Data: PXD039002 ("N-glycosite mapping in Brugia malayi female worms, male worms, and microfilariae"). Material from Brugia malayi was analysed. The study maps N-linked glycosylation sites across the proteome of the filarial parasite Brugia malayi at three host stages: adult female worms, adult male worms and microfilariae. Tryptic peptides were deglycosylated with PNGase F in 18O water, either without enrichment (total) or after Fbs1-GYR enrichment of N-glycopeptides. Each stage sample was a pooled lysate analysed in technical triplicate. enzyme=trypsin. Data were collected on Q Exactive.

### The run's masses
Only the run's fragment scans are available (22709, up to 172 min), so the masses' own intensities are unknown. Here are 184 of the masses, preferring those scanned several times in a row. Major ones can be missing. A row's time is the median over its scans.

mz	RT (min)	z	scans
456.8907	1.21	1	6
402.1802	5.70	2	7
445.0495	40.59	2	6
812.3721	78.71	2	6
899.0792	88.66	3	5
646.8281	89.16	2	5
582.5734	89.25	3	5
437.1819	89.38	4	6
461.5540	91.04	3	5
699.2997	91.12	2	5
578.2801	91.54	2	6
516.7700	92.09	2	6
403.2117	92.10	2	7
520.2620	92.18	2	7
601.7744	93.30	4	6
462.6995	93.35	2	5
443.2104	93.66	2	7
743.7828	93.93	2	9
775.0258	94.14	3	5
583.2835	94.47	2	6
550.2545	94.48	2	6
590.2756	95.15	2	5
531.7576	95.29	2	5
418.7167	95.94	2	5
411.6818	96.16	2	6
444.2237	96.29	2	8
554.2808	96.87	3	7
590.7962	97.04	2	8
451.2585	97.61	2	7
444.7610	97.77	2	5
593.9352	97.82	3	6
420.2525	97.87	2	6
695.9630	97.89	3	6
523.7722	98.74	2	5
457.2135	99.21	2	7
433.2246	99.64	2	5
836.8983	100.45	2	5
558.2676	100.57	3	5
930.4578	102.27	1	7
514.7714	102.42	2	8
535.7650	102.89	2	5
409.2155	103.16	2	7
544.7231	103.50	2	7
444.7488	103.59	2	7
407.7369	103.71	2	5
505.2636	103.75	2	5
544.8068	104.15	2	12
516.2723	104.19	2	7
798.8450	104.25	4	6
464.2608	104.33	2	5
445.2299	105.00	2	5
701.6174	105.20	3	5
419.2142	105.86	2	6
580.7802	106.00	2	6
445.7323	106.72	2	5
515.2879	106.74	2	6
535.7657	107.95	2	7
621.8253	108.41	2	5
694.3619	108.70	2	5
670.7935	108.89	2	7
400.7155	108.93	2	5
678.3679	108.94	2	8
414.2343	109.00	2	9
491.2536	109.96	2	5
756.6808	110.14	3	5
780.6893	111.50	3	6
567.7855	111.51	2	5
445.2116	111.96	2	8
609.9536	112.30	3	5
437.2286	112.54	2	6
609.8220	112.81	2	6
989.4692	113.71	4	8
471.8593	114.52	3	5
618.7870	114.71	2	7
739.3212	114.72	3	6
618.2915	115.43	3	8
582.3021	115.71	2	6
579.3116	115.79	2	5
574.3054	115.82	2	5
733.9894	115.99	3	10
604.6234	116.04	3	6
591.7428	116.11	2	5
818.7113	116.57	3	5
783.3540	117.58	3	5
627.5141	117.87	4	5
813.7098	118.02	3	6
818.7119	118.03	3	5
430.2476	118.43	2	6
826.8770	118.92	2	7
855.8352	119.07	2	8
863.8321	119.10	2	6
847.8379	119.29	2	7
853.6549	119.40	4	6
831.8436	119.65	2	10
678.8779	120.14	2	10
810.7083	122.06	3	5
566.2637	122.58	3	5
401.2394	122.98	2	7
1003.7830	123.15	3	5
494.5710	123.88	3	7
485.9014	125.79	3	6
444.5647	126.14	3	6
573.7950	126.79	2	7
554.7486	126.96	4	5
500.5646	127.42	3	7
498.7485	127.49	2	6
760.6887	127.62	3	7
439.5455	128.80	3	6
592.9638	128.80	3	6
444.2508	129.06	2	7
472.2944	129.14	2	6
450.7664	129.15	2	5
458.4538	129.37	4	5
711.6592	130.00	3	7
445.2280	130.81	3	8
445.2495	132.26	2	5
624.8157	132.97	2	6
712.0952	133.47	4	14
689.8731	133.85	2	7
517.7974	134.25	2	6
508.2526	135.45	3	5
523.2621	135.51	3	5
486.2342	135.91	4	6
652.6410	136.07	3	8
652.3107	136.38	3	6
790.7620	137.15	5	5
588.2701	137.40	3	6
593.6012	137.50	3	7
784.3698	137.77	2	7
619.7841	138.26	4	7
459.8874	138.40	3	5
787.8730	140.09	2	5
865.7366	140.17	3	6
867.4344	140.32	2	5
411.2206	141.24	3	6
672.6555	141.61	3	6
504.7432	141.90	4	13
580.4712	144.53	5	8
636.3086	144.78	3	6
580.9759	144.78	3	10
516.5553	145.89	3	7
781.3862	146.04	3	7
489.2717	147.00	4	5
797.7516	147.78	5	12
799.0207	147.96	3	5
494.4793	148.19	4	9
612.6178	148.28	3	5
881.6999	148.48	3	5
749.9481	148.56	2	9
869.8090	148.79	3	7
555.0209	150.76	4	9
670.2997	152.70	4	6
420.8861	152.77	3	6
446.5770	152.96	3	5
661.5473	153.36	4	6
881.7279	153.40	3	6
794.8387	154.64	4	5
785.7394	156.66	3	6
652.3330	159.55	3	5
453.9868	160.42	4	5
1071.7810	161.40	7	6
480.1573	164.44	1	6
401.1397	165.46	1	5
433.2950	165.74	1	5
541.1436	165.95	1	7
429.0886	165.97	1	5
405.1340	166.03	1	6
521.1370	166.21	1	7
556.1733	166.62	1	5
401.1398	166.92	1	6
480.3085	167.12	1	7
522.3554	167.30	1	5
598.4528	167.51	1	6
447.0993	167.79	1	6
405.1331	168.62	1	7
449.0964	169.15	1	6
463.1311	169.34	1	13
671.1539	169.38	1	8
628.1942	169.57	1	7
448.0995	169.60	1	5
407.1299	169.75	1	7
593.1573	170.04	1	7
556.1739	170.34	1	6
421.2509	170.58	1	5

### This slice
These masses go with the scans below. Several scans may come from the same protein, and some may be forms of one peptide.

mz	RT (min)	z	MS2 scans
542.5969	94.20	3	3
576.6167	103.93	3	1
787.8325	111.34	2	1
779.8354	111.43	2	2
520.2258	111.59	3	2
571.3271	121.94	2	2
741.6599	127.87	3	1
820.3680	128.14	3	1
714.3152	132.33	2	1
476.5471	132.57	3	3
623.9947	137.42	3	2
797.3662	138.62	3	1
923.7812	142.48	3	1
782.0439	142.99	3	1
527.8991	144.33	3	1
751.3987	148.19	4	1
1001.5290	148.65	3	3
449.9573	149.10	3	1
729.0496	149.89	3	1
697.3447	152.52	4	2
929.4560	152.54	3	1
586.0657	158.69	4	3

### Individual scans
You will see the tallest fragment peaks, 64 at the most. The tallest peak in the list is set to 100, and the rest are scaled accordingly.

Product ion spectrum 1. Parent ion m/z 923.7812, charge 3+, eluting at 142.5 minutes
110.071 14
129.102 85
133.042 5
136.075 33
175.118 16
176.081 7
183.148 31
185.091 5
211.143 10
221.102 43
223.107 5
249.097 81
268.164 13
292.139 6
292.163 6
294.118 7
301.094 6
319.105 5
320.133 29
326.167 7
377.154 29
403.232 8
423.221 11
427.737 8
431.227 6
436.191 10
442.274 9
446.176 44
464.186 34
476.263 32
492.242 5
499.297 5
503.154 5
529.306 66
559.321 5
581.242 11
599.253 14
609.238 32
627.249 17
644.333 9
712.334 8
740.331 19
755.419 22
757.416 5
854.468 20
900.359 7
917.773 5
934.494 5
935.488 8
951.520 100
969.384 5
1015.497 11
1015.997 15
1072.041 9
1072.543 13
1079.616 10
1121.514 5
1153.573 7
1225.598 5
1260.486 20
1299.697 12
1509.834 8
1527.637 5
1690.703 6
Identified fragments: imm(H) (110.071) | imm(C(cam)) (133.042) | imm(Y) (136.075) | y_1 (175.118) | PI-CO internal (183.148) | SP internal (185.091) | PI internal (211.143) | a_2 (221.102) | b_2 (249.097) | PIG internal (268.164) | a_3 (292.139) | YK internal (292.163) | C(cam)SA-H2O internal (301.094) | C(cam)SA internal (319.105) | b_3 (320.133) | DPI internal (326.167) | b_4 (377.154) | PPID internal (423.221) | y_8++ (427.737) | PIGY internal (431.227) | a_5 (436.191) | y_4 (442.274) | b_5-H2O (446.176) | b_5 (464.186) | y_9++ (476.263) | y_5 (529.306) | PIGYK internal (559.321) | a_6 (599.253) | b_6-H2O (609.238) | b_6 (627.249) | y_6 (644.333) | a_7 (712.334) | b_7 (740.331) | y_14++ (755.419) | y_7 (757.416) | y_8 (854.468) | b_8 (900.359) | precursor-H2O+++ (917.773) | y_9-NH3 (934.494) | y_18++ (935.488) | y_9 (951.520) | b_9-H2O (969.384) | y_19++ (1015.497) | y_19++ isotope (1015.997) | y_20++ (1072.041) | y_20++ isotope (1072.543) | y_10 (1079.616) | y_21++ (1153.573) | y_23++ (1225.598) | b_12 (1260.486) | y_12 (1299.697) | y_14 (1509.834) | b_15 (1527.637) | b_16 (1690.703)
Rank 1: (pyro)-QHAGSYIC(cam)SASDPIGYKPPIDSPVAR (prob. 0.99)

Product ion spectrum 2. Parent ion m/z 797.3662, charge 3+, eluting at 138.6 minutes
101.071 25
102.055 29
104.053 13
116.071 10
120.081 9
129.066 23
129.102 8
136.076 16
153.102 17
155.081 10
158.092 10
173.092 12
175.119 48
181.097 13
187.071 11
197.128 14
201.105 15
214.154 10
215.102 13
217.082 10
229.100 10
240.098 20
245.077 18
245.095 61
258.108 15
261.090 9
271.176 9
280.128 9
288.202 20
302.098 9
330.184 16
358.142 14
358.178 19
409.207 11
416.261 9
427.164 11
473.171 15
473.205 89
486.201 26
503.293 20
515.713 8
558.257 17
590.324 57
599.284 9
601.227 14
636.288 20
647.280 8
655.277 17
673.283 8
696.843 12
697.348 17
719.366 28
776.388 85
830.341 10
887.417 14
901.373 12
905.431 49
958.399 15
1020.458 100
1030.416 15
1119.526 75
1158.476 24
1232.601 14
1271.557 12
Identified fragments: imm(Q) (101.071) | a_1 (102.055) | imm(M) (104.053) | y_1-NH3 (158.092) | a_2 (173.092) | y_1 (175.119) | EG internal (187.071) | PM-CO internal (201.105) | VD internal (215.102) | ES internal (217.082) | PM internal (229.100) | EQ-H2O internal (240.098) | DE internal (245.077) | PM(ox) internal (245.095) | EQ internal (258.108) | ME internal (261.090) | y_2-NH3 (271.176) | b_3-H2O (280.128) | y_2 (288.202) | DEG internal (302.098) | PME internal (358.142) | PM(ox)I internal (358.178) | y_3 (416.261) | b_4-H2O (427.164) | DPME internal (473.171) | PM(ox)ID internal (473.205) | PMEQ internal (486.201) | y_4 (503.293) | b_5 (558.257) | y_5 (590.324) | PMEQI internal (599.284) | b_6-H2O (655.277) | b_6 (673.283) | y_6 (719.366) | y_7 (776.388) | y_8-H2O (887.417) | b_8 (901.373) | y_8 (905.431) | y_9 (1020.458) | b_9 (1030.416) | y_10 (1119.526) | b_10 (1158.476) | y_11 (1232.601) | b_11 (1271.557)
Rank 1: EAPM(ox)IDPMEQIVDEGESSQIR (prob. 0.99)

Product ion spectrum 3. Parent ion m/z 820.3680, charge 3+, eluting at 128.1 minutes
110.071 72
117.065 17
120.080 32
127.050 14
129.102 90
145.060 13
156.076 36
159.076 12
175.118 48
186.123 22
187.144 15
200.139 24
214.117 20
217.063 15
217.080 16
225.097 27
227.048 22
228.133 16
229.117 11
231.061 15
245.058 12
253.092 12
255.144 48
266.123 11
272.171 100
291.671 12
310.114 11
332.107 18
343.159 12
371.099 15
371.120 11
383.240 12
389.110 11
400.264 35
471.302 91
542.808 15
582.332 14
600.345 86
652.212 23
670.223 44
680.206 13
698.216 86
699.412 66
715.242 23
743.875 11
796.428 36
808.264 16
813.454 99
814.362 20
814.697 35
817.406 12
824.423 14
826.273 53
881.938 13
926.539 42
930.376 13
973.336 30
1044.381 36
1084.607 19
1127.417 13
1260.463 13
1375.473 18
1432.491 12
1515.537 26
Identified fragments: imm(H) (110.071) | GS-CO internal (117.065) | imm(F) (120.080) | GS-H2O internal (127.050) | GS internal (145.060) | TG internal (159.076) | y_1 (175.118) | NV-CO internal (186.123) | AK internal (200.139) | NV internal (214.117) | a_2 (217.063) | TD internal (217.080) | DH-CO internal (225.097) | b_2-H2O (227.048) | LN internal (228.133) | VE internal (229.117) | DD internal (231.061) | b_2 (245.058) | DH internal (253.092) | y_2-NH3 (255.144) | HQ internal (266.123) | y_2 (272.171) | y_5-H2O++ (291.671) | GDH internal (310.114) | TDD internal (332.107) | NVE internal (343.159) | b_4-H2O (371.099) | y_3-NH3 (383.240) | b_4 (389.110) | y_3 (400.264) | y_4 (471.302) | y_10++ (542.808) | y_5-H2O (582.332) | y_5 (600.345) | a_7 (670.223) | b_7-H2O (680.206) | b_7 (698.216) | y_6 (699.412) | y_14++ (743.875) | y_7-NH3 (796.428) | b_8-H2O (808.264) | y_7 (813.454) | precursor-H2O+++ (814.362) | precursor-NH3+++ (814.697) | y_15++ (817.406) | b_8 (826.273) | y_8 (926.539) | b_18++ (930.376) | b_9 (973.336) | b_10 (1044.381) | y_10 (1084.607) | b_11-H2O (1127.417) | b_12 (1260.463) | b_13 (1375.473) | b_14 (1432.491) | b_15-H2O (1515.537)
Rank 1: C(pyrocam)TGSGDHQFATDDGTLNVEAKPR (prob. 0.75)

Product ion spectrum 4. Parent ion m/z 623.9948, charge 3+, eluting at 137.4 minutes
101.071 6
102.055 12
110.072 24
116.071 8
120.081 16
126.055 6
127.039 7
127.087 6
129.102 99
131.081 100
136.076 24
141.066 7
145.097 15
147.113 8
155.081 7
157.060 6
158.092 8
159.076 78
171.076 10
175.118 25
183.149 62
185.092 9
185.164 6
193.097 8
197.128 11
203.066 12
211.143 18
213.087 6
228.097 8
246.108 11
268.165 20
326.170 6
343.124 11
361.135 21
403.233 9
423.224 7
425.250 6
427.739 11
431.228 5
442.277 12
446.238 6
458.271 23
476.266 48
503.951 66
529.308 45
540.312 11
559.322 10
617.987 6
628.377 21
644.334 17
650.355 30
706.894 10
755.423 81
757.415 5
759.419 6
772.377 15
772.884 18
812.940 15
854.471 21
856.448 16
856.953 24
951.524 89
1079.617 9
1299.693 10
Compared with scan 1, this peptide measures about 899.36 Da lighter. The peaks in common include that scan's y_7, y_8, y_8++, y_9, y_9++, y_10, y_12 and y_14++. Moved by the same mass: scan 1's b_12 to 361.135 (b_4 here).
Identified fragments: a_2 (131.081) | imm(Y) (136.076) | b_2-H2O (141.066) | y_1-NH3 (158.092) | b_2 (159.076) | y_1 (175.118) | PI-CO internal (183.149) | SP internal (185.092) | PV internal (197.128) | SD internal (203.066) | PI internal (211.143) | DP internal (213.087) | b_3-H2O (228.097) | b_3 (246.108) | PIG internal (268.165) | DPI internal (326.170) | b_4-H2O (343.124) | b_4 (361.135) | PPID internal (423.224) | y_4-NH3 (425.250) | y_8++ (427.739) | PIGY internal (431.228) | y_4 (442.277) | GYKP internal (446.238) | y_9++ (476.266) | y_5 (529.308) | y_10++ (540.312) | PIGYK internal (559.322) | precursor-H2O+++ (617.987) | y_6 (644.334) | y_12++ (650.355) | y_13++ (706.894) | y_14++ (755.423) | y_7 (757.415) | y_15++ (812.940) | y_8 (854.471) | y_16++ (856.448) | y_16++ isotope (856.953) | y_9 (951.524) | y_10 (1079.617) | y_12 (1299.693)
Rank 1: SASDPIGYKPPIDSPVAR (prob. 0.99)

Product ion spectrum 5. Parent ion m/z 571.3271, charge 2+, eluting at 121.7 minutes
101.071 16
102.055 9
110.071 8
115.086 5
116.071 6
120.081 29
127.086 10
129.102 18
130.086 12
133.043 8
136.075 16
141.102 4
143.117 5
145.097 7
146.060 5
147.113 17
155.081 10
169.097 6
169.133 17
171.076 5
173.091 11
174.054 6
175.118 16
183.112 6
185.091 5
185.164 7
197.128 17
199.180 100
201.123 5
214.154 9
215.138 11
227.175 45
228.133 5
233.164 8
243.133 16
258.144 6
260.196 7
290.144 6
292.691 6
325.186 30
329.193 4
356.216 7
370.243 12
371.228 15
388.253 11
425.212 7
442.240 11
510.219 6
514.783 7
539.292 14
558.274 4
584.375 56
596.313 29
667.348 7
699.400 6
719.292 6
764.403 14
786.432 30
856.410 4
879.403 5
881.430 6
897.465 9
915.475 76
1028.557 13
Identified fragments: imm(Q) (101.071) | imm(E) (102.055) | y_1-H2O (129.102) | y_1-NH3 (130.086) | y_1 (147.113) | PV-CO internal (169.133) | PV internal (197.128) | a_2 (199.180) | LE-CO internal (215.138) | b_2 (227.175) | VQ internal (228.133) | LE internal (243.133) | y_2 (260.196) | y_5++ (292.691) | PVQ internal (325.186) | b_3 (356.216) | y_3-H2O (370.243) | y_3-NH3 (371.228) | y_3 (388.253) | y_9++ (514.783) | b_5 (558.274) | y_5 (584.375) | y_6 (699.400) | y_7 (786.432) | y_8-H2O (897.465) | y_8 (915.475) | y_9 (1028.557)
Rank 1: ILESDPVQLK (prob. 0.99)

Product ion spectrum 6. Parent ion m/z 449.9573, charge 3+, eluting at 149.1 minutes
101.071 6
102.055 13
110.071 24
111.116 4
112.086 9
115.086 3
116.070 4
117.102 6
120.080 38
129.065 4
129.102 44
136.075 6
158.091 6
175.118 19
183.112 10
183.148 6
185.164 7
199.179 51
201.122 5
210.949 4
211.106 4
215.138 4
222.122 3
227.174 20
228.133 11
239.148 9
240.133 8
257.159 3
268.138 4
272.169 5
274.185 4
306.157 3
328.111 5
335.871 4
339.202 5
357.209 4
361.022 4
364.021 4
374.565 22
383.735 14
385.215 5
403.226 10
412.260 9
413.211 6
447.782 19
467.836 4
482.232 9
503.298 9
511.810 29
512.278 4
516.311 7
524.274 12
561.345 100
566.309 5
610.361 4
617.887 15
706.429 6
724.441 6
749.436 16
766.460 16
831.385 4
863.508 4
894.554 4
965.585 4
Identified fragments: imm(Q) (101.071) | imm(R-NH3) (112.086) | y_1-NH3 (158.091) | y_1 (175.118) | a_2 (199.179) | b_2 (227.174) | VQ internal (228.133) | QK internal (257.159) | y_2 (272.169) | PIQ internal (339.202) | y_9+++ (374.565) | y_6++ (383.735) | y_10+++ (412.260) | y_7++ (447.782) | y_8-NH3++ (503.298) | y_8++ (511.810) | y_9++ (561.345) | y_10++ (617.887) | y_6-NH3 (749.436) | y_6 (766.460) | y_7 (894.554)
Rank 1: LIVQKPIQRPR (prob. 0.99)

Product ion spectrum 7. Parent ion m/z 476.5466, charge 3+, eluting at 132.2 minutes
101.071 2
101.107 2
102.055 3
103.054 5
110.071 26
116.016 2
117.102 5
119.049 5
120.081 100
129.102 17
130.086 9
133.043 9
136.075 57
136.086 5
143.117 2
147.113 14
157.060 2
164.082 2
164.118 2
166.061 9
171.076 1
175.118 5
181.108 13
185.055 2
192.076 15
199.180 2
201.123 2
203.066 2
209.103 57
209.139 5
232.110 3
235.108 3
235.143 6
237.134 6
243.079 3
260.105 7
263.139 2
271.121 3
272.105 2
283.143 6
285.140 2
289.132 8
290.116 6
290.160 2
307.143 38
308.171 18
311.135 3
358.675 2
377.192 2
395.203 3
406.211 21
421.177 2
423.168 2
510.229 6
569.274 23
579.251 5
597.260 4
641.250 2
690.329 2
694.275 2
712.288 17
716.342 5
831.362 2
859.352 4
Identified fragments: imm(K) (101.107) | imm(H) (110.071) | imm(F) (120.081) | y_1-H2O (129.102) | y_1-NH3 (130.086) | imm(C(cam)) (133.043) | imm(Y) (136.075) | y_1 (147.113) | a_2 (181.108) | SD-H2O internal (185.055) | SD internal (203.066) | b_2 (209.103) | HV-CO internal (209.139) | VC(cam)-CO internal (232.110) | YV-CO internal (235.143) | HV internal (237.134) | VC(cam) internal (260.105) | YV internal (263.139) | y_4++ (285.140) | y_2-H2O (289.132) | y_2-NH3 (290.116) | b_3-H2O (290.160) | y_2 (307.143) | b_3 (308.171) | y_5++ (358.675) | b_4-H2O (377.192) | b_4 (395.203) | y_3 (406.211) | b_8-H2O++ (421.177) | YVC(cam) internal (423.168) | b_5 (510.229) | y_4 (569.274) | b_6-H2O (579.251) | b_6 (597.260) | b_7-H2O (694.275) | b_7 (712.288) | y_5 (716.342) | y_6 (831.362) | b_8 (859.352)
Rank 1: AHVSDSDFYVC(cam)K (prob. 0.99)

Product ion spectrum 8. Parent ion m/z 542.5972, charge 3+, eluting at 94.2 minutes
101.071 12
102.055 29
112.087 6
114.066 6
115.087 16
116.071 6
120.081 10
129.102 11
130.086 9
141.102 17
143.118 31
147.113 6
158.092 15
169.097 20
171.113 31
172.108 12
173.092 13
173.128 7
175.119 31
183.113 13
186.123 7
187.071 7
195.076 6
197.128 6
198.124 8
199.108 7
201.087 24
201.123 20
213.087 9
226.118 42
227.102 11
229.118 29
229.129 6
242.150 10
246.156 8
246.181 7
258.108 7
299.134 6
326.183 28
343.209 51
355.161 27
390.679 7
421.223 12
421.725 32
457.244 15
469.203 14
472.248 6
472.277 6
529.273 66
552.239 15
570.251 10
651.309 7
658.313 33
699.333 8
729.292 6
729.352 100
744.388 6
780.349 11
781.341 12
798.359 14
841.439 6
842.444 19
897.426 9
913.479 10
Identified fragments: imm(Q) (101.071) | imm(E) (102.055) | imm(R-NH3) (112.087) | PA-CO internal (141.102) | VA-CO internal (143.118) | y_1-NH3 (158.092) | PA internal (169.097) | VA internal (171.113) | y_3++ (172.108) | AE-CO internal (173.092) | y_1 (175.119) | EG internal (187.071) | PQ-CO internal (198.124) | EP-CO internal (199.108) | AE internal (201.087) | a_2 (201.123) | DP internal (213.087) | PQ internal (226.118) | EP internal (227.102) | b_2 (229.118) | y_2-NH3 (229.129) | y_2 (246.156) | QE internal (258.108) | y_3-NH3 (326.183) | y_3 (343.209) | PQE internal (355.161) | PQEN internal (469.203) | y_4 (472.248) | y_5 (529.273) | PQENT internal (570.251) | y_6 (658.313) | y_13++ (699.333) | y_7 (729.352) | b_7-H2O (780.349) | b_7-NH3 (781.341) | b_7 (798.359) | b_8 (897.426)
Rank 1: IDPQENTVAEGEPAR (prob. 0.99)

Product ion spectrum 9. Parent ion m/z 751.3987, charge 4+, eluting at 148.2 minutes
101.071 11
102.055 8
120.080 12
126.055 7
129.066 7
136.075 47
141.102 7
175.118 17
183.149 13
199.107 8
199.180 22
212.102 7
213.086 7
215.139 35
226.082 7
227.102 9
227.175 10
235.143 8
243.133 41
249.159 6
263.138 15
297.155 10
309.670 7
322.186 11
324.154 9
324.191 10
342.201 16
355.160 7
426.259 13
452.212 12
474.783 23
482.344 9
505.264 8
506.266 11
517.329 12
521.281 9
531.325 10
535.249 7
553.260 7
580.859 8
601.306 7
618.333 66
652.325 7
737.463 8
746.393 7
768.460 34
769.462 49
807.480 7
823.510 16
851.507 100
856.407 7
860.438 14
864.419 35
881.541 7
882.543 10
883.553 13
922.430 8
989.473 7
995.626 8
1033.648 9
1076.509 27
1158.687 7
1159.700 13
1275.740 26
Identified fragments: imm(Q) (101.071) | imm(E) (102.055) | imm(F) (120.080) | y_1 (175.118) | PE-CO internal (199.107) | a_2 (199.180) | NP internal (212.102) | DP internal (213.086) | PE internal (227.102) | b_2 (227.175) | QPA internal (297.155) | y_5++ (309.670) | y_2 (322.186) | PPE internal (324.154) | PEQ internal (355.160) | b_8++ (426.259) | PPEQ internal (452.212) | b_9++ (474.783) | b_4 (482.344) | y_4 (521.281) | b_10++ (531.325) | PPEQT internal (553.260) | b_11++ (580.859) | y_5-NH3 (601.306) | y_5 (618.333) | PPEQTV internal (652.325) | b_7 (737.463) | y_6 (746.393) | a_8 (823.510) | b_8 (851.507) | y_7 (860.438) | y_15++ (864.419) | y_8 (989.473) | y_9 (1076.509) | b_12 (1275.740)
Rank 1: LIVRPASNPLVDPPEQTVSENQPAQFR (prob. 0.99)
Likely interfering peptide: EIVYIIPPNTVLK [z=2] - b_2 (243.133) | b_3 (342.201) | b_4 (505.264) | y_7 (768.460) | y_8 (881.541)

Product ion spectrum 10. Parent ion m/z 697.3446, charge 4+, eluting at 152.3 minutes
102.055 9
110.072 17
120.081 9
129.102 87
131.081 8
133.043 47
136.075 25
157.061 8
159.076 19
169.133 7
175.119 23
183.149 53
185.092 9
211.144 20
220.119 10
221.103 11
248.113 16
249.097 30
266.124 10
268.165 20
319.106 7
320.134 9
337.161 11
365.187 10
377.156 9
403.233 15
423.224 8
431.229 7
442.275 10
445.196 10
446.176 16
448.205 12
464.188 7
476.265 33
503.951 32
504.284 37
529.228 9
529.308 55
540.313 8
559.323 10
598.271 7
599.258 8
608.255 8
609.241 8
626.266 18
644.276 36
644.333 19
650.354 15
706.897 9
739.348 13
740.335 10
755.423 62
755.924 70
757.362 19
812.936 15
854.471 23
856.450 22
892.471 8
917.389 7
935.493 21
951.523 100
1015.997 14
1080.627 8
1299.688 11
Compared with scan 1, this peptide measures about 17.03 Da heavier. Shared peaks include scan 1's y_4, y_5, y_6, y_8, y_9, y_9++, y_14++ and y_18++. Moved by the same mass: that scan's b_2 to 266.124, b_3 to 337.161, b_6 to 644.276, b_7 to 757.362, b_8 to 917.389.
Identified fragments: imm(H) (110.072) | SA-CO internal (131.081) | imm(C(cam)) (133.043) | imm(Y) (136.075) | SA internal (159.076) | y_1 (175.119) | PI-CO internal (183.149) | SP internal (185.092) | PI internal (211.144) | b_2-H2O (248.113) | b_2-NH3 (249.097) | b_2 (266.124) | PIG internal (268.165) | C(cam)SA internal (319.106) | b_3-NH3 (320.134) | b_3 (337.161) | b_4-NH3 (377.156) | PPID internal (423.224) | PIGY internal (431.229) | y_4 (442.275) | b_5-NH3 (464.188) | y_9++ (476.265) | y_14+++ (503.951) | y_14+++ isotope (504.284) | b_10-H2O++ (529.228) | y_5 (529.308) | y_10++ (540.313) | PIGYK internal (559.323) | b_6-H2O (626.266) | b_6 (644.276) | y_6 (644.333) | y_12++ (650.354) | y_13++ (706.897) | b_7-H2O (739.348) | b_7-NH3 (740.335) | y_14++ (755.423) | y_14++ isotope (755.924) | b_7 (757.362) | y_15++ (812.936) | y_8 (854.471) | y_16++ (856.450) | b_8 (917.389) | y_18++ (935.493) | y_9 (951.523)
Rank 1: QHAGSYIC(cam)SASDPIGYKPPIDSPVAR (prob. 0.99)

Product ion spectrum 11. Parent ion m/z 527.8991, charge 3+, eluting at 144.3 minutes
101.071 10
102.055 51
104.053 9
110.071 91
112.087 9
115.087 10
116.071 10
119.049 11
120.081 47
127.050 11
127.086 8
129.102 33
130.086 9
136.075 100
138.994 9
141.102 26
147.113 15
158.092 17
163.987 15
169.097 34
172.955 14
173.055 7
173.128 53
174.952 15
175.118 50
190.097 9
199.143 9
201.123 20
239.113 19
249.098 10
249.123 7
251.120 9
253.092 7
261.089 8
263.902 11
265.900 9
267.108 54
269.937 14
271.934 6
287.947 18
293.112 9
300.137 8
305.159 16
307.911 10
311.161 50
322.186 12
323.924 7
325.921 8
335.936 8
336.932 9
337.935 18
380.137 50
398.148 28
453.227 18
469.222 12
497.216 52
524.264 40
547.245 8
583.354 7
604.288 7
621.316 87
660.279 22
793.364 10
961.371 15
Identified fragments: imm(E) (102.055) | imm(M) (104.053) | imm(H) (110.071) | imm(R-NH3) (112.087) | imm(F) (120.081) | imm(Y) (136.075) | PA-CO internal (141.102) | y_1-NH3 (158.092) | PA internal (169.097) | GD internal (173.055) | y_1 (175.118) | a_2 (239.113) | b_2-H2O (249.098) | EM internal (261.089) | b_2 (267.108) | YE internal (293.112) | PAM internal (300.137) | y_2-NH3 (305.159) | y_5++ (311.161) | y_2 (322.186) | b_3-H2O (380.137) | b_3 (398.148) | y_3 (453.227) | a_4 (469.222) | b_4 (497.216) | y_4 (524.264) | y_5-NH3 (604.288) | y_5 (621.316) | b_5 (660.279) | y_7 (793.364) | b_8 (961.371)
Rank 1: HEMVYEGDPAMFR (prob. 0.99)

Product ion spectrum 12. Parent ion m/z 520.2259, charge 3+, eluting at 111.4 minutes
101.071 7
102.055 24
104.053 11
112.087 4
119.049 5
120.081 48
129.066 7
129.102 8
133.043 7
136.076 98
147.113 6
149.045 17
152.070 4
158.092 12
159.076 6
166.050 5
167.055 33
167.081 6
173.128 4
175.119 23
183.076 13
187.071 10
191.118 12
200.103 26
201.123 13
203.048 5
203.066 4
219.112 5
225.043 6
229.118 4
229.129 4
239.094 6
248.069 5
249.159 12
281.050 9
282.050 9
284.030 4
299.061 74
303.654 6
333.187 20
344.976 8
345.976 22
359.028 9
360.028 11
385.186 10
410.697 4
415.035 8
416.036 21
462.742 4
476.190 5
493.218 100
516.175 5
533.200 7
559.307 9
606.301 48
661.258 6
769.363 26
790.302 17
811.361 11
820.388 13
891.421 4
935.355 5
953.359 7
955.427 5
Identified fragments: imm(Q) (101.071) | imm(E) (102.055) | imm(M) (104.053) | imm(R-NH3) (112.087) | AG internal (129.066) | imm(C(cam)) (133.043) | imm(Y) (136.076) | y_1-NH3 (158.092) | SA internal (159.076) | y_1 (175.119) | b_2-NH3 (183.076) | DA internal (187.071) | b_2 (200.103) | SD internal (203.066) | y_2-NH3 (229.129) | C(cam)S internal (248.069) | y_5++ (303.654) | y_3 (333.187) | y_6++ (385.186) | y_4-NH3 (476.190) | y_4 (493.218) | b_5-NH3 (516.175) | b_5 (533.200) | y_5 (606.301) | b_7 (661.258) | y_6 (769.363) | b_8 (790.302) | b_9-H2O (935.355) | b_9 (953.359) | y_8 (955.427)
Rank 1: AQMSDAGEYIC(cam)SAR (prob. 0.99)

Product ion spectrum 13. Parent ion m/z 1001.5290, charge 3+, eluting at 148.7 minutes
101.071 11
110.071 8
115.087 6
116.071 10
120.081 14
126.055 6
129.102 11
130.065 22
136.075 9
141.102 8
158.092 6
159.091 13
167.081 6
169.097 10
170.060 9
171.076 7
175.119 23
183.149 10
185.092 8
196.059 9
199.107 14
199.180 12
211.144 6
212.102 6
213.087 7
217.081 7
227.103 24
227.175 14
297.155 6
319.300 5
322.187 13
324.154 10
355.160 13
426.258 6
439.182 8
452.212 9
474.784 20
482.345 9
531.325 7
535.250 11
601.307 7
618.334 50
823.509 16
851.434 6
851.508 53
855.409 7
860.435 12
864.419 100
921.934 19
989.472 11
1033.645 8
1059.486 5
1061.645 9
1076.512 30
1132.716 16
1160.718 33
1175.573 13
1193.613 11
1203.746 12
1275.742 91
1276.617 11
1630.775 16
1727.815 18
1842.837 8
Same neutral mass as scan 9, at another charge and at about the same time. Recurring here: that scan's b_12, y_1, y_2, y_5, y_7, y_8, y_9 and y_15++.
Identified fragments: imm(Q) (101.071) | imm(F) (120.081) | PA-CO internal (141.102) | y_1-NH3 (158.092) | PA internal (169.097) | y_1 (175.119) | PL-CO internal (183.149) | DP-CO internal (185.092) | PE-CO internal (199.107) | a_2 (199.180) | PL internal (211.144) | NP internal (212.102) | DP internal (213.087) | SE internal (217.081) | PE internal (227.103) | b_2 (227.175) | QPA internal (297.155) | y_2 (322.187) | PPE internal (324.154) | PEQ internal (355.160) | b_8++ (426.258) | DPPE internal (439.182) | PPEQ internal (452.212) | b_9++ (474.784) | b_4 (482.345) | b_10++ (531.325) | y_5-NH3 (601.307) | y_5 (618.334) | a_8 (823.509) | b_8 (851.508) | y_15-H2O++ (855.409) | y_7 (860.435) | y_15++ (864.419) | y_16++ (921.934) | y_8 (989.472) | a_10 (1033.645) | y_9-NH3 (1059.486) | b_10 (1061.645) | y_9 (1076.512) | a_11 (1132.716) | b_11 (1160.718) | y_10 (1175.573) | b_12 (1275.742) | y_11 (1276.617) | y_14 (1630.775) | y_15 (1727.815) | y_16 (1842.837)
Rank 1: LIVRPASNPLVDPPEQTVSENQPAQFR (prob. 0.99)

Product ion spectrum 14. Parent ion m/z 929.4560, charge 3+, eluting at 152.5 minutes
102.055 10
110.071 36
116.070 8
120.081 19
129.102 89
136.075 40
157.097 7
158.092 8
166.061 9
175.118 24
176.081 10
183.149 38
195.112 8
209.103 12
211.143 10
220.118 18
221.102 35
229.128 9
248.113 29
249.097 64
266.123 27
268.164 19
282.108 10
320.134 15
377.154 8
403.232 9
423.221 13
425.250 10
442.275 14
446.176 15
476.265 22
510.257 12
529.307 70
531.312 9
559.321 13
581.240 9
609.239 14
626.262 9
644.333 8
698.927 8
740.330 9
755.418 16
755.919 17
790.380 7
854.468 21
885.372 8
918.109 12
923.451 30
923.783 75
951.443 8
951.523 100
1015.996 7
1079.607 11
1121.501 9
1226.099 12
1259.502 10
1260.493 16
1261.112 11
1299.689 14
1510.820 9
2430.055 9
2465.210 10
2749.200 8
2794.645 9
Same neutral mass as scan 10, at another charge and at about the same time. Shared peaks include scan 10's y_1, y_4, y_5, y_6, y_8, y_9, y_9++ and y_14++.
Identified fragments: imm(H) (110.071) | imm(Y) (136.075) | y_1-NH3 (158.092) | y_1 (175.118) | PI-CO internal (183.149) | PP internal (195.112) | HA internal (209.103) | PI internal (211.143) | y_2-NH3 (229.128) | b_2-H2O (248.113) | b_2-NH3 (249.097) | b_2 (266.123) | PIG internal (268.164) | b_3-NH3 (320.134) | b_4-NH3 (377.154) | PPID internal (423.221) | y_4-NH3 (425.250) | y_4 (442.275) | y_9++ (476.265) | PPIDS internal (510.257) | y_5 (529.307) | y_10-H2O++ (531.312) | PIGYK internal (559.321) | b_6-H2O (626.262) | y_6 (644.333) | b_7-NH3 (740.330) | y_14++ (755.418) | y_14++ isotope (755.919) | y_8 (854.468) | precursor-H2O+++ (923.451) | precursor-NH3+++ (923.783) | y_9 (951.523) | y_10 (1079.607) | b_12-H2O (1259.502) | b_12-NH3 (1260.493) | y_24++ (1261.112) | y_12 (1299.689)
Rank 1: QHAGSYIC(cam)SASDPIGYKPPIDSPVAR (prob. 0.90)

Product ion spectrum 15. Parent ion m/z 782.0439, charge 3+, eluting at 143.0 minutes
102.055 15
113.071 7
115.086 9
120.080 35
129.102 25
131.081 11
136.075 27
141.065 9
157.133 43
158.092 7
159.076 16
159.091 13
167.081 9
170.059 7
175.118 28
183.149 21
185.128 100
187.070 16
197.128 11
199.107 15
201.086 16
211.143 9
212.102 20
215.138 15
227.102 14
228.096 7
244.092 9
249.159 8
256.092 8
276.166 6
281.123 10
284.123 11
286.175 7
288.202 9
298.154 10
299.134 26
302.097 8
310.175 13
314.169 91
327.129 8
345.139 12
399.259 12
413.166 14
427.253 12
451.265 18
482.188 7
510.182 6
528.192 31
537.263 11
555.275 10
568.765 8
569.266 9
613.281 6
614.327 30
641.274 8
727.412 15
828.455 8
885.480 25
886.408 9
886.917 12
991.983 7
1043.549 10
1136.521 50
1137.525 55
Identified fragments: imm(F) (120.080) | imm(Y) (136.075) | y_1-NH3 (158.092) | a_2 (159.076) | y_1 (175.118) | b_2 (187.070) | b_3 (244.092) | PNS-H2O internal (281.123) | y_2 (288.202) | PNS internal (299.134) | b_4-H2O (327.129) | b_4 (345.139) | y_3 (451.265) | b_6-H2O (537.263) | b_6 (555.275) | y_4 (614.327) | y_5 (727.412) | y_6 (828.455) | y_7 (885.480) | y_16-H2O++ (886.408) | y_16-H2O++ isotope (886.917) | y_18-NH3++ (991.983) | y_9 (1043.549)
Rank 1: ADGTPLPNSAFDDGTGTLYYLR (prob. 0.99)

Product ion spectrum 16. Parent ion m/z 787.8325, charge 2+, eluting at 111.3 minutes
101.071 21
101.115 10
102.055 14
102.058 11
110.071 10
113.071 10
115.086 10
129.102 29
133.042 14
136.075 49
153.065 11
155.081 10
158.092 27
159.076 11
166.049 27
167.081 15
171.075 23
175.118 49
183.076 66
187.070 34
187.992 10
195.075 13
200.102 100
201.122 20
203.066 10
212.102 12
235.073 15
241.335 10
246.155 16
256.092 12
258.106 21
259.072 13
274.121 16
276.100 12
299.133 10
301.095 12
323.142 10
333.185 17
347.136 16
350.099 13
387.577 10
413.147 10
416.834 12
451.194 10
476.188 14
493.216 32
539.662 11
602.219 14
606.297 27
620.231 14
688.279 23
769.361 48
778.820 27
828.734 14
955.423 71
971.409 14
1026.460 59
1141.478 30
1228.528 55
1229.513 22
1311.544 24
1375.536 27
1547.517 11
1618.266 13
Compared with scan 12, the neutral mass is about 15.99 Da heavier. The peaks in common include that scan's b_2, y_1, y_3, y_4, y_5, y_6 and y_8.
Identified fragments: imm(Q) (101.071) | imm(E) (102.055) | imm(C(cam)) (133.042) | imm(Y) (136.075) | y_1-NH3 (158.092) | SA internal (159.076) | y_1 (175.118) | b_2-NH3 (183.076) | DA internal (187.070) | b_2 (200.102) | SD internal (203.066) | M(ox)S internal (235.073) | y_2 (246.155) | AGE internal (258.106) | IC(cam) internal (274.121) | QM(ox) internal (276.100) | y_3 (333.185) | b_3 (347.136) | M(ox)SD internal (350.099) | y_4-NH3 (476.188) | y_4 (493.216) | b_6-H2O (602.219) | y_5 (606.297) | b_6 (620.231) | y_12++ (688.279) | y_6 (769.361) | precursor-H2O++ (778.820) | y_8 (955.423) | y_9 (1026.460) | y_10 (1141.478) | y_11 (1228.528) | y_12 (1375.536)
Rank 1: AQM(ox)SDAGEYIC(cam)SAR (prob. 0.99)

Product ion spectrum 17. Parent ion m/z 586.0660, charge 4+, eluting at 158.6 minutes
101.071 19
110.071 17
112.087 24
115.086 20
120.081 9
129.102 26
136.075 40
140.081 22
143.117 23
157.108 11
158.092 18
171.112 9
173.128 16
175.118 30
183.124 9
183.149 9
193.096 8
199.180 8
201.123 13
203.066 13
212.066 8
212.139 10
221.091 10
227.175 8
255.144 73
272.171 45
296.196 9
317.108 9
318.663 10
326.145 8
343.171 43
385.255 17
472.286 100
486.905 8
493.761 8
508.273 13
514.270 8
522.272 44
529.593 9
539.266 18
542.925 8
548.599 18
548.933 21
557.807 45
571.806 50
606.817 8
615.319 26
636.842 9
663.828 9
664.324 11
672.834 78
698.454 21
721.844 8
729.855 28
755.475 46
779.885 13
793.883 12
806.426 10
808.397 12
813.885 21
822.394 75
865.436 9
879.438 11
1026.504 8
Identified fragments: imm(Q) (101.071) | imm(R-NH3) (112.087) | imm(Y) (136.075) | LG-CO internal (143.117) | y_1-H2O (157.108) | y_1-NH3 (158.092) | LG internal (171.112) | LS-CO internal (173.128) | y_1 (175.118) | GY-CO internal (193.096) | IL-CO internal (199.180) | LS internal (201.123) | SD internal (203.066) | GY internal (221.091) | IL internal (227.175) | y_2-NH3 (255.144) | y_2 (272.171) | SDN internal (317.108) | b_6-NH3++ (318.663) | b_3-NH3 (326.145) | b_3 (343.171) | y_3 (385.255) | y_4 (472.286) | b_14+++ (486.905) | b_9++ (493.761) | b_10++ (522.272) | b_15+++ (529.593) | b_5-NH3 (539.266) | b_16+++ (548.599) | b_16+++ isotope (548.933) | b_11++ (571.806) | b_12++ (615.319) | b_13-H2O++ (663.828) | b_13-NH3++ (664.324) | b_13++ (672.834) | y_6 (698.454) | b_14++ (729.855) | y_7 (755.475) | b_15++ (793.883) | b_8-NH3 (806.426) | b_16-NH3++ (813.885) | b_16++ (822.394) | b_10-NH3 (1026.504)
Rank 1: RADGRPLGYGVSDNQGILSIPR (prob. 0.99)

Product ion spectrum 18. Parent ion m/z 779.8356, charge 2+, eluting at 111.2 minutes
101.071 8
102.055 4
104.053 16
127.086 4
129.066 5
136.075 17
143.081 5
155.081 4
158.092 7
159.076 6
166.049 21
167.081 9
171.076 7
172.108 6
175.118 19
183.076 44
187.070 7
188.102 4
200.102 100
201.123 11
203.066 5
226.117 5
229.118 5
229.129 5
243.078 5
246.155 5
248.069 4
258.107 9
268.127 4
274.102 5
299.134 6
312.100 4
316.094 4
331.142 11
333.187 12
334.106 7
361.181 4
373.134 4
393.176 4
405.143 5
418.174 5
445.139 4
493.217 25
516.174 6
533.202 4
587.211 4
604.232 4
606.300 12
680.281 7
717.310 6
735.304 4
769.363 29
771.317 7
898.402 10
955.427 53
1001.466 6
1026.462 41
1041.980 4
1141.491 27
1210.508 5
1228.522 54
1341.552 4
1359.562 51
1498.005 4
The same neutral mass as scan 12, in a different charge state and at about the same time. The peaks in common include scan 12's b_2, b_5, y_1, y_3, y_4, y_5, y_6 and y_8.
Identified fragments: imm(Q) (101.071) | imm(E) (102.055) | imm(M) (104.053) | AG internal (129.066) | imm(Y) (136.075) | y_1-NH3 (158.092) | SA internal (159.076) | a_2 (172.108) | y_1 (175.118) | b_2-NH3 (183.076) | DA internal (187.070) | b_2 (200.102) | SD internal (203.066) | y_2-NH3 (229.129) | y_2 (246.155) | C(cam)S internal (248.069) | AGE internal (258.107) | SDA internal (274.102) | MSD-H2O internal (316.094) | b_3 (331.142) | y_3 (333.187) | MSD internal (334.106) | DAGE internal (373.134) | MSDA internal (405.143) | b_4 (418.174) | y_4 (493.217) | b_5-NH3 (516.174) | b_5 (533.202) | b_6-NH3 (587.211) | b_6 (604.232) | y_5 (606.300) | y_12++ (680.281) | y_13-H2O++ (735.304) | y_6 (769.363) | precursor-NH3++ (771.317) | y_7 (898.402) | y_8 (955.427) | y_9 (1026.462) | y_10 (1141.491) | y_11-H2O (1210.508) | y_11 (1228.522) | y_12-H2O (1341.552) | y_12 (1359.562)
Rank 1: AQMSDAGEYIC(cam)SAR (prob. 0.99)

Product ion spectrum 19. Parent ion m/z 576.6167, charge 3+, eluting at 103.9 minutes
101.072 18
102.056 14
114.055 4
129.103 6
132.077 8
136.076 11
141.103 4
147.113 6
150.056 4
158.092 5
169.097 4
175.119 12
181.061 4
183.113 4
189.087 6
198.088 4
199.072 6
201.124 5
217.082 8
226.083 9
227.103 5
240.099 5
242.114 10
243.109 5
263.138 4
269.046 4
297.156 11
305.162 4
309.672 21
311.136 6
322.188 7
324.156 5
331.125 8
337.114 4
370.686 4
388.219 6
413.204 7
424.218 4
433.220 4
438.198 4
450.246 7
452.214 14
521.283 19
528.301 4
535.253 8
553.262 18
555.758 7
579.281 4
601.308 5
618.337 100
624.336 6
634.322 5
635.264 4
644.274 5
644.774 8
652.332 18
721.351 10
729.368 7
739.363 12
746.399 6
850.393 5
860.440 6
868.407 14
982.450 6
Relative to scan 13, the neutral mass is about 1274.74 Da lighter. Recurring here: that scan's y_1, y_2, y_5 and y_7.
Identified fragments: imm(Q) (101.072) | imm(E) (102.056) | PA-CO internal (141.103) | y_1-NH3 (158.092) | PA internal (169.097) | y_1 (175.119) | TV-H2O internal (183.113) | SE-CO internal (189.087) | SE-H2O internal (199.072) | TV internal (201.124) | SE internal (217.082) | PE internal (227.103) | NQ internal (243.109) | QPA internal (297.156) | y_2-NH3 (305.162) | y_5++ (309.672) | y_2 (322.188) | b_3 (324.156) | SEN internal (331.125) | a_4 (424.218) | y_3-NH3 (433.220) | y_3 (450.246) | b_4 (452.214) | y_4 (521.283) | b_5-H2O (535.253) | b_5 (553.262) | y_5-NH3 (601.308) | y_5 (618.337) | a_6 (624.336) | b_6-H2O (634.322) | b_6 (652.332) | b_7-H2O (721.351) | y_6-NH3 (729.368) | b_7 (739.363) | y_6 (746.399) | b_8-H2O (850.393) | y_7 (860.440) | b_8 (868.407) | b_9 (982.450)
Rank 1: PPEQTVSENQPAQFR (prob. 0.99)

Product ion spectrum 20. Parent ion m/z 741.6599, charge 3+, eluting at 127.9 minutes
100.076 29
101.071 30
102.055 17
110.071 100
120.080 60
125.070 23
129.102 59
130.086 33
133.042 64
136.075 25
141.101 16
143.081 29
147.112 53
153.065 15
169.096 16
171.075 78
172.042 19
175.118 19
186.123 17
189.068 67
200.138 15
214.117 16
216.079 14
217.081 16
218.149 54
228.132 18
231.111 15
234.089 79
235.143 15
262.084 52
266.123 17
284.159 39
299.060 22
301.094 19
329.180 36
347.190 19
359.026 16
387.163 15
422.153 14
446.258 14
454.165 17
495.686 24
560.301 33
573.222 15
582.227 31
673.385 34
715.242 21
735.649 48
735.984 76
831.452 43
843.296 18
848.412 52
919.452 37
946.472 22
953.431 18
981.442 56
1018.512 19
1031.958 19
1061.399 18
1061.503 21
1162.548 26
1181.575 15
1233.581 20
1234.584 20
Identified fragments: imm(Q) (101.071) | imm(E) (102.055) | imm(H) (110.071) | imm(F) (120.080) | y_1-H2O (129.102) | y_1-NH3 (130.086) | a_1 (133.042) | y_1 (147.112) | NV-CO internal (186.123) | y_2-H2O (200.138) | NV internal (214.117) | TD internal (217.081) | y_2 (218.149) | LN internal (228.132) | a_2 (234.089) | b_2 (262.084) | HQ internal (266.123) | b_3-H2O (301.094) | y_3-H2O (329.180) | y_3 (347.190) | b_8++ (422.153) | y_4 (446.258) | b_9++ (495.686) | y_5 (560.301) | y_6 (673.385) | b_7 (715.242) | precursor-H2O+++ (735.649) | precursor-NH3+++ (735.984) | y_8 (831.452) | b_8 (843.296) | y_9 (946.472) | y_19++ (981.442) | y_20++ (1031.958) | b_10 (1061.399) | y_10 (1061.503) | y_11 (1162.548) | y_12 (1233.581) | y_12 isotope (1234.584)
Rank 1: C(cam)TGSGDHQFATDDGTLNVEAK (prob. 0.99)

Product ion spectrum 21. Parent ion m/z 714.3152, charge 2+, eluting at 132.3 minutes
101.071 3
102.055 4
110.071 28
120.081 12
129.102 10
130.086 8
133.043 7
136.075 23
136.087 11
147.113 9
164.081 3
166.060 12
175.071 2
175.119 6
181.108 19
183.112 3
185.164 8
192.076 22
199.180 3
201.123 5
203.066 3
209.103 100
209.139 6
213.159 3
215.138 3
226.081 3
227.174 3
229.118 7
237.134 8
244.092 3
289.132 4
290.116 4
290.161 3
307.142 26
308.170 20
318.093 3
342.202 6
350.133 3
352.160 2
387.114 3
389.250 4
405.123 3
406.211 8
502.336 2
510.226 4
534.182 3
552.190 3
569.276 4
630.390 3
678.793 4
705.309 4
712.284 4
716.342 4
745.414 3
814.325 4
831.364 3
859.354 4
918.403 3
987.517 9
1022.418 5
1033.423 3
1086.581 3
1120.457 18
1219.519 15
The same neutral mass as scan 7, in a different charge state and at about the same time. The peaks in common include scan 7's b_7, b_8, y_1, y_2, y_3, y_4, y_5 and y_6.
Identified fragments: imm(H) (110.071) | imm(F) (120.081) | y_1-H2O (129.102) | y_1-NH3 (130.086) | imm(C(cam)) (133.043) | imm(Y) (136.075) | y_1 (147.113) | SD-CO internal (175.071) | a_2 (181.108) | SD internal (203.066) | b_2 (209.103) | HV-CO internal (209.139) | HV internal (237.134) | y_2-H2O (289.132) | y_2-NH3 (290.116) | b_3-H2O (290.161) | y_2 (307.142) | b_3 (308.170) | DSD internal (318.093) | SDF internal (350.133) | SDSD internal (405.123) | y_3 (406.211) | b_5 (510.226) | y_4 (569.276) | y_11++ (678.793) | precursor-H2O++ (705.309) | b_7 (712.284) | y_5 (716.342) | y_6 (831.364) | b_8 (859.354) | y_7 (918.403) | b_9 (1022.418) | y_8 (1033.423) | y_9 (1120.457) | y_10 (1219.519)
Rank 1: AHVSDSDFYVC(cam)K (prob. 0.99)

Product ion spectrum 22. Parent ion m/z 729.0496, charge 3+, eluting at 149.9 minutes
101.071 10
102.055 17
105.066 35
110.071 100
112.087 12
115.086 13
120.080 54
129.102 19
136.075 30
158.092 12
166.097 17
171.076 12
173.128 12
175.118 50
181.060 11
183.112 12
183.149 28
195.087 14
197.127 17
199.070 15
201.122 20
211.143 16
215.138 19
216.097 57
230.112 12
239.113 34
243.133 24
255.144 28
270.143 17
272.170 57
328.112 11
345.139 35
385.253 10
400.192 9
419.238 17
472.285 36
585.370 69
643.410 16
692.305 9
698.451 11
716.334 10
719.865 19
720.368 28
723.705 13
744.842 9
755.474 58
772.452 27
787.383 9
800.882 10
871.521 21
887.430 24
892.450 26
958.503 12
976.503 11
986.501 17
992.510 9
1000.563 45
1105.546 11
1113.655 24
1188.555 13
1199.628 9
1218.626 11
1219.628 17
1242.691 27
Compared with scan 17, the neutral mass is about 156.11 Da lighter. Recurring here: scan 17's y_1, y_2, y_3, y_4, y_6 and y_7.
Identified fragments: imm(Q) (101.071) | imm(R-NH3) (112.087) | imm(Y) (136.075) | y_1-NH3 (158.092) | y_1 (175.118) | a_3 (216.097) | y_2-NH3 (255.144) | y_2 (272.170) | y_3 (385.253) | b_4 (400.192) | y_4 (472.285) | y_5 (585.370) | y_6 (698.451) | y_7 (755.474) | b_16++ (800.882) | b_9 (887.430) | a_10 (958.503) | b_10 (986.501) | b_12 (1188.555) | y_11 (1199.628)
Rank 1: ADGRPLGYGVSDNQGILSIPR (prob. 0.99)

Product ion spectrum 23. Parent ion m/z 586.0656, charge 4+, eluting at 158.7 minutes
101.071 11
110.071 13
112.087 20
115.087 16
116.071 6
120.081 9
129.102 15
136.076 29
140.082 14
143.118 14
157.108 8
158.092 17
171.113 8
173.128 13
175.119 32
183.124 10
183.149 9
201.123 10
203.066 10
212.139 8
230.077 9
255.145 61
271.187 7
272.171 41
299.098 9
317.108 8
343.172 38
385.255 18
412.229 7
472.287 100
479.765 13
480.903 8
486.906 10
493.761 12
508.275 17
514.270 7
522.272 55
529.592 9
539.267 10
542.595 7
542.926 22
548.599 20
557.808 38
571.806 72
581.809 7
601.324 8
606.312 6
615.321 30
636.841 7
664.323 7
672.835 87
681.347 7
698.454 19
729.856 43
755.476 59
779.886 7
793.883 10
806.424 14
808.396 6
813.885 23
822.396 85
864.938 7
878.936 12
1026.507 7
Same precursor as scan 17 and at about the same time. Shared peaks include scan 17's b_16++, b_16+++, y_1, y_2, y_3, y_4, y_6 and y_7.
Identified fragments: imm(Q) (101.071) | imm(R-NH3) (112.087) | imm(Y) (136.076) | LG-CO internal (143.118) | y_1-H2O (157.108) | y_1-NH3 (158.092) | LG internal (171.113) | LS-CO internal (173.128) | y_1 (175.119) | LS internal (201.123) | SD internal (203.066) | DN internal (230.077) | y_2-NH3 (255.145) | y_2 (272.171) | SDN-H2O internal (299.098) | SDN internal (317.108) | b_3 (343.172) | y_3 (385.255) | b_8++ (412.229) | y_4 (472.287) | b_14+++ (486.906) | b_9++ (493.761) | b_10++ (522.272) | b_15+++ (529.592) | b_5-NH3 (539.267) | b_16+++ (548.599) | b_11++ (571.806) | precursor-NH3++++ (581.809) | b_12-H2O++ (606.312) | b_12++ (615.321) | b_13-NH3++ (664.323) | b_13++ (672.835) | y_6 (698.454) | b_14++ (729.856) | y_7 (755.476) | b_15++ (793.883) | b_8-NH3 (806.424) | b_16-NH3++ (813.885) | b_16++ (822.396) | b_17++ (878.936) | b_10-NH3 (1026.507)
Rank 1: RADGRPLGYGVSDNQGILSIPR (prob. 0.99)

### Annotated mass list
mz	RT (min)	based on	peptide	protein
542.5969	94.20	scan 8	IDPQENTVAEGEPAR	UNC-52/Perlecan, putative (A0A4E9FES7)
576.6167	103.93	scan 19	PPEQTVSENQPAQFR	UNC-52/Perlecan, putative (A0A4E9FES7)
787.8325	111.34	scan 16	AQM(ox)SDAGEYIC(cam)SAR	UNC-52/Perlecan, putative (A0A4E9FES7)
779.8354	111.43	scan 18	AQMSDAGEYIC(cam)SAR	UNC-52/Perlecan, putative (A0A4E9FES7)
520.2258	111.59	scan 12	AQMSDAGEYIC(cam)SAR	UNC-52/Perlecan, putative (A0A4E9FES7)
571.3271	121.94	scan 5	ILESDPVQLK	UNC-52/Perlecan, putative (A0A4E9FES7)
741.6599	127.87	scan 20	C(cam)TGSGDHQFATDDGTLNVEAK	UNC-52/Perlecan, putative (A0A4E9FES7)
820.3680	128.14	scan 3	C(pyrocam)TGSGDHQFATDDGTLNVEAKPR (uncertain)	UNC-52/Perlecan, putative (A0A4E9FES7), if the peptide is right
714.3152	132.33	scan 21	AHVSDSDFYVC(cam)K	UNC-52/Perlecan, putative (A0A4E9FES7)
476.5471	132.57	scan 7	AHVSDSDFYVC(cam)K	UNC-52/Perlecan, putative (A0A4E9FES7)
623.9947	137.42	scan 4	SASDPIGYKPPIDSPVAR	UNC-52/Perlecan, putative (A0A4E9FES7)
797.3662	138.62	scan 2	EAPM(ox)IDPMEQIVDEGESSQIR	UNC-52/Perlecan, putative (A0A4E9FES7)
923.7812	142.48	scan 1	(pyro)-QHAGSYIC(cam)SASDPIGYKPPIDSPVAR	UNC-52/Perlecan, putative (A0A4E9FES7)
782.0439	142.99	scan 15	ADGTPLPNSAFDDGTGTLYYLR	UNC-52/Perlecan, putative (A0A4E9FES7)
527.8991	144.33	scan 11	HEMVYEGDPAMFR	UNC-52/Perlecan, putative (A0A4E9FES7)
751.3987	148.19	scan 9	LIVRPASNPLVDPPEQTVSENQPAQFR	UNC-52/Perlecan, putative (A0A4E9FES7)
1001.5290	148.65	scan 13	LIVRPASNPLVDPPEQTVSENQPAQFR	UNC-52/Perlecan, putative (A0A4E9FES7)
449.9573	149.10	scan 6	LIVQKPIQRPR	UNC-52/Perlecan, putative (A0A4E9FES7)
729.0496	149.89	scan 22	ADGRPLGYGVSDNQGILSIPR	UNC-52/Perlecan, putative (A0A4E9FES7)
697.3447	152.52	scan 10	QHAGSYIC(cam)SASDPIGYKPPIDSPVAR	UNC-52/Perlecan, putative (A0A4E9FES7)
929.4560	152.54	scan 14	QHAGSYIC(cam)SASDPIGYKPPIDSPVAR	UNC-52/Perlecan, putative (A0A4E9FES7)
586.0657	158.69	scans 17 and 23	RADGRPLGYGVSDNQGILSIPR	UNC-52/Perlecan, putative (A0A4E9FES7)

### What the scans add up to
- Scans 1, 2, 4, 5, 6, 7, 8, 9, 10, 11, 12, 13, 14, 15, 16, 17, 18, 19, 20, 21, 22 and 23: 15 peptides of UNC-52/Perlecan, putative (Bm8494, A0A4E9FES7). These scans cover residues 1200-1220, 1314-1339, 1381-1433, 1448-1483, 1530-1542, 1558-1591, 1600-1609 and 1627-1647 of its 3391 residues. Scan 3 may belong here too.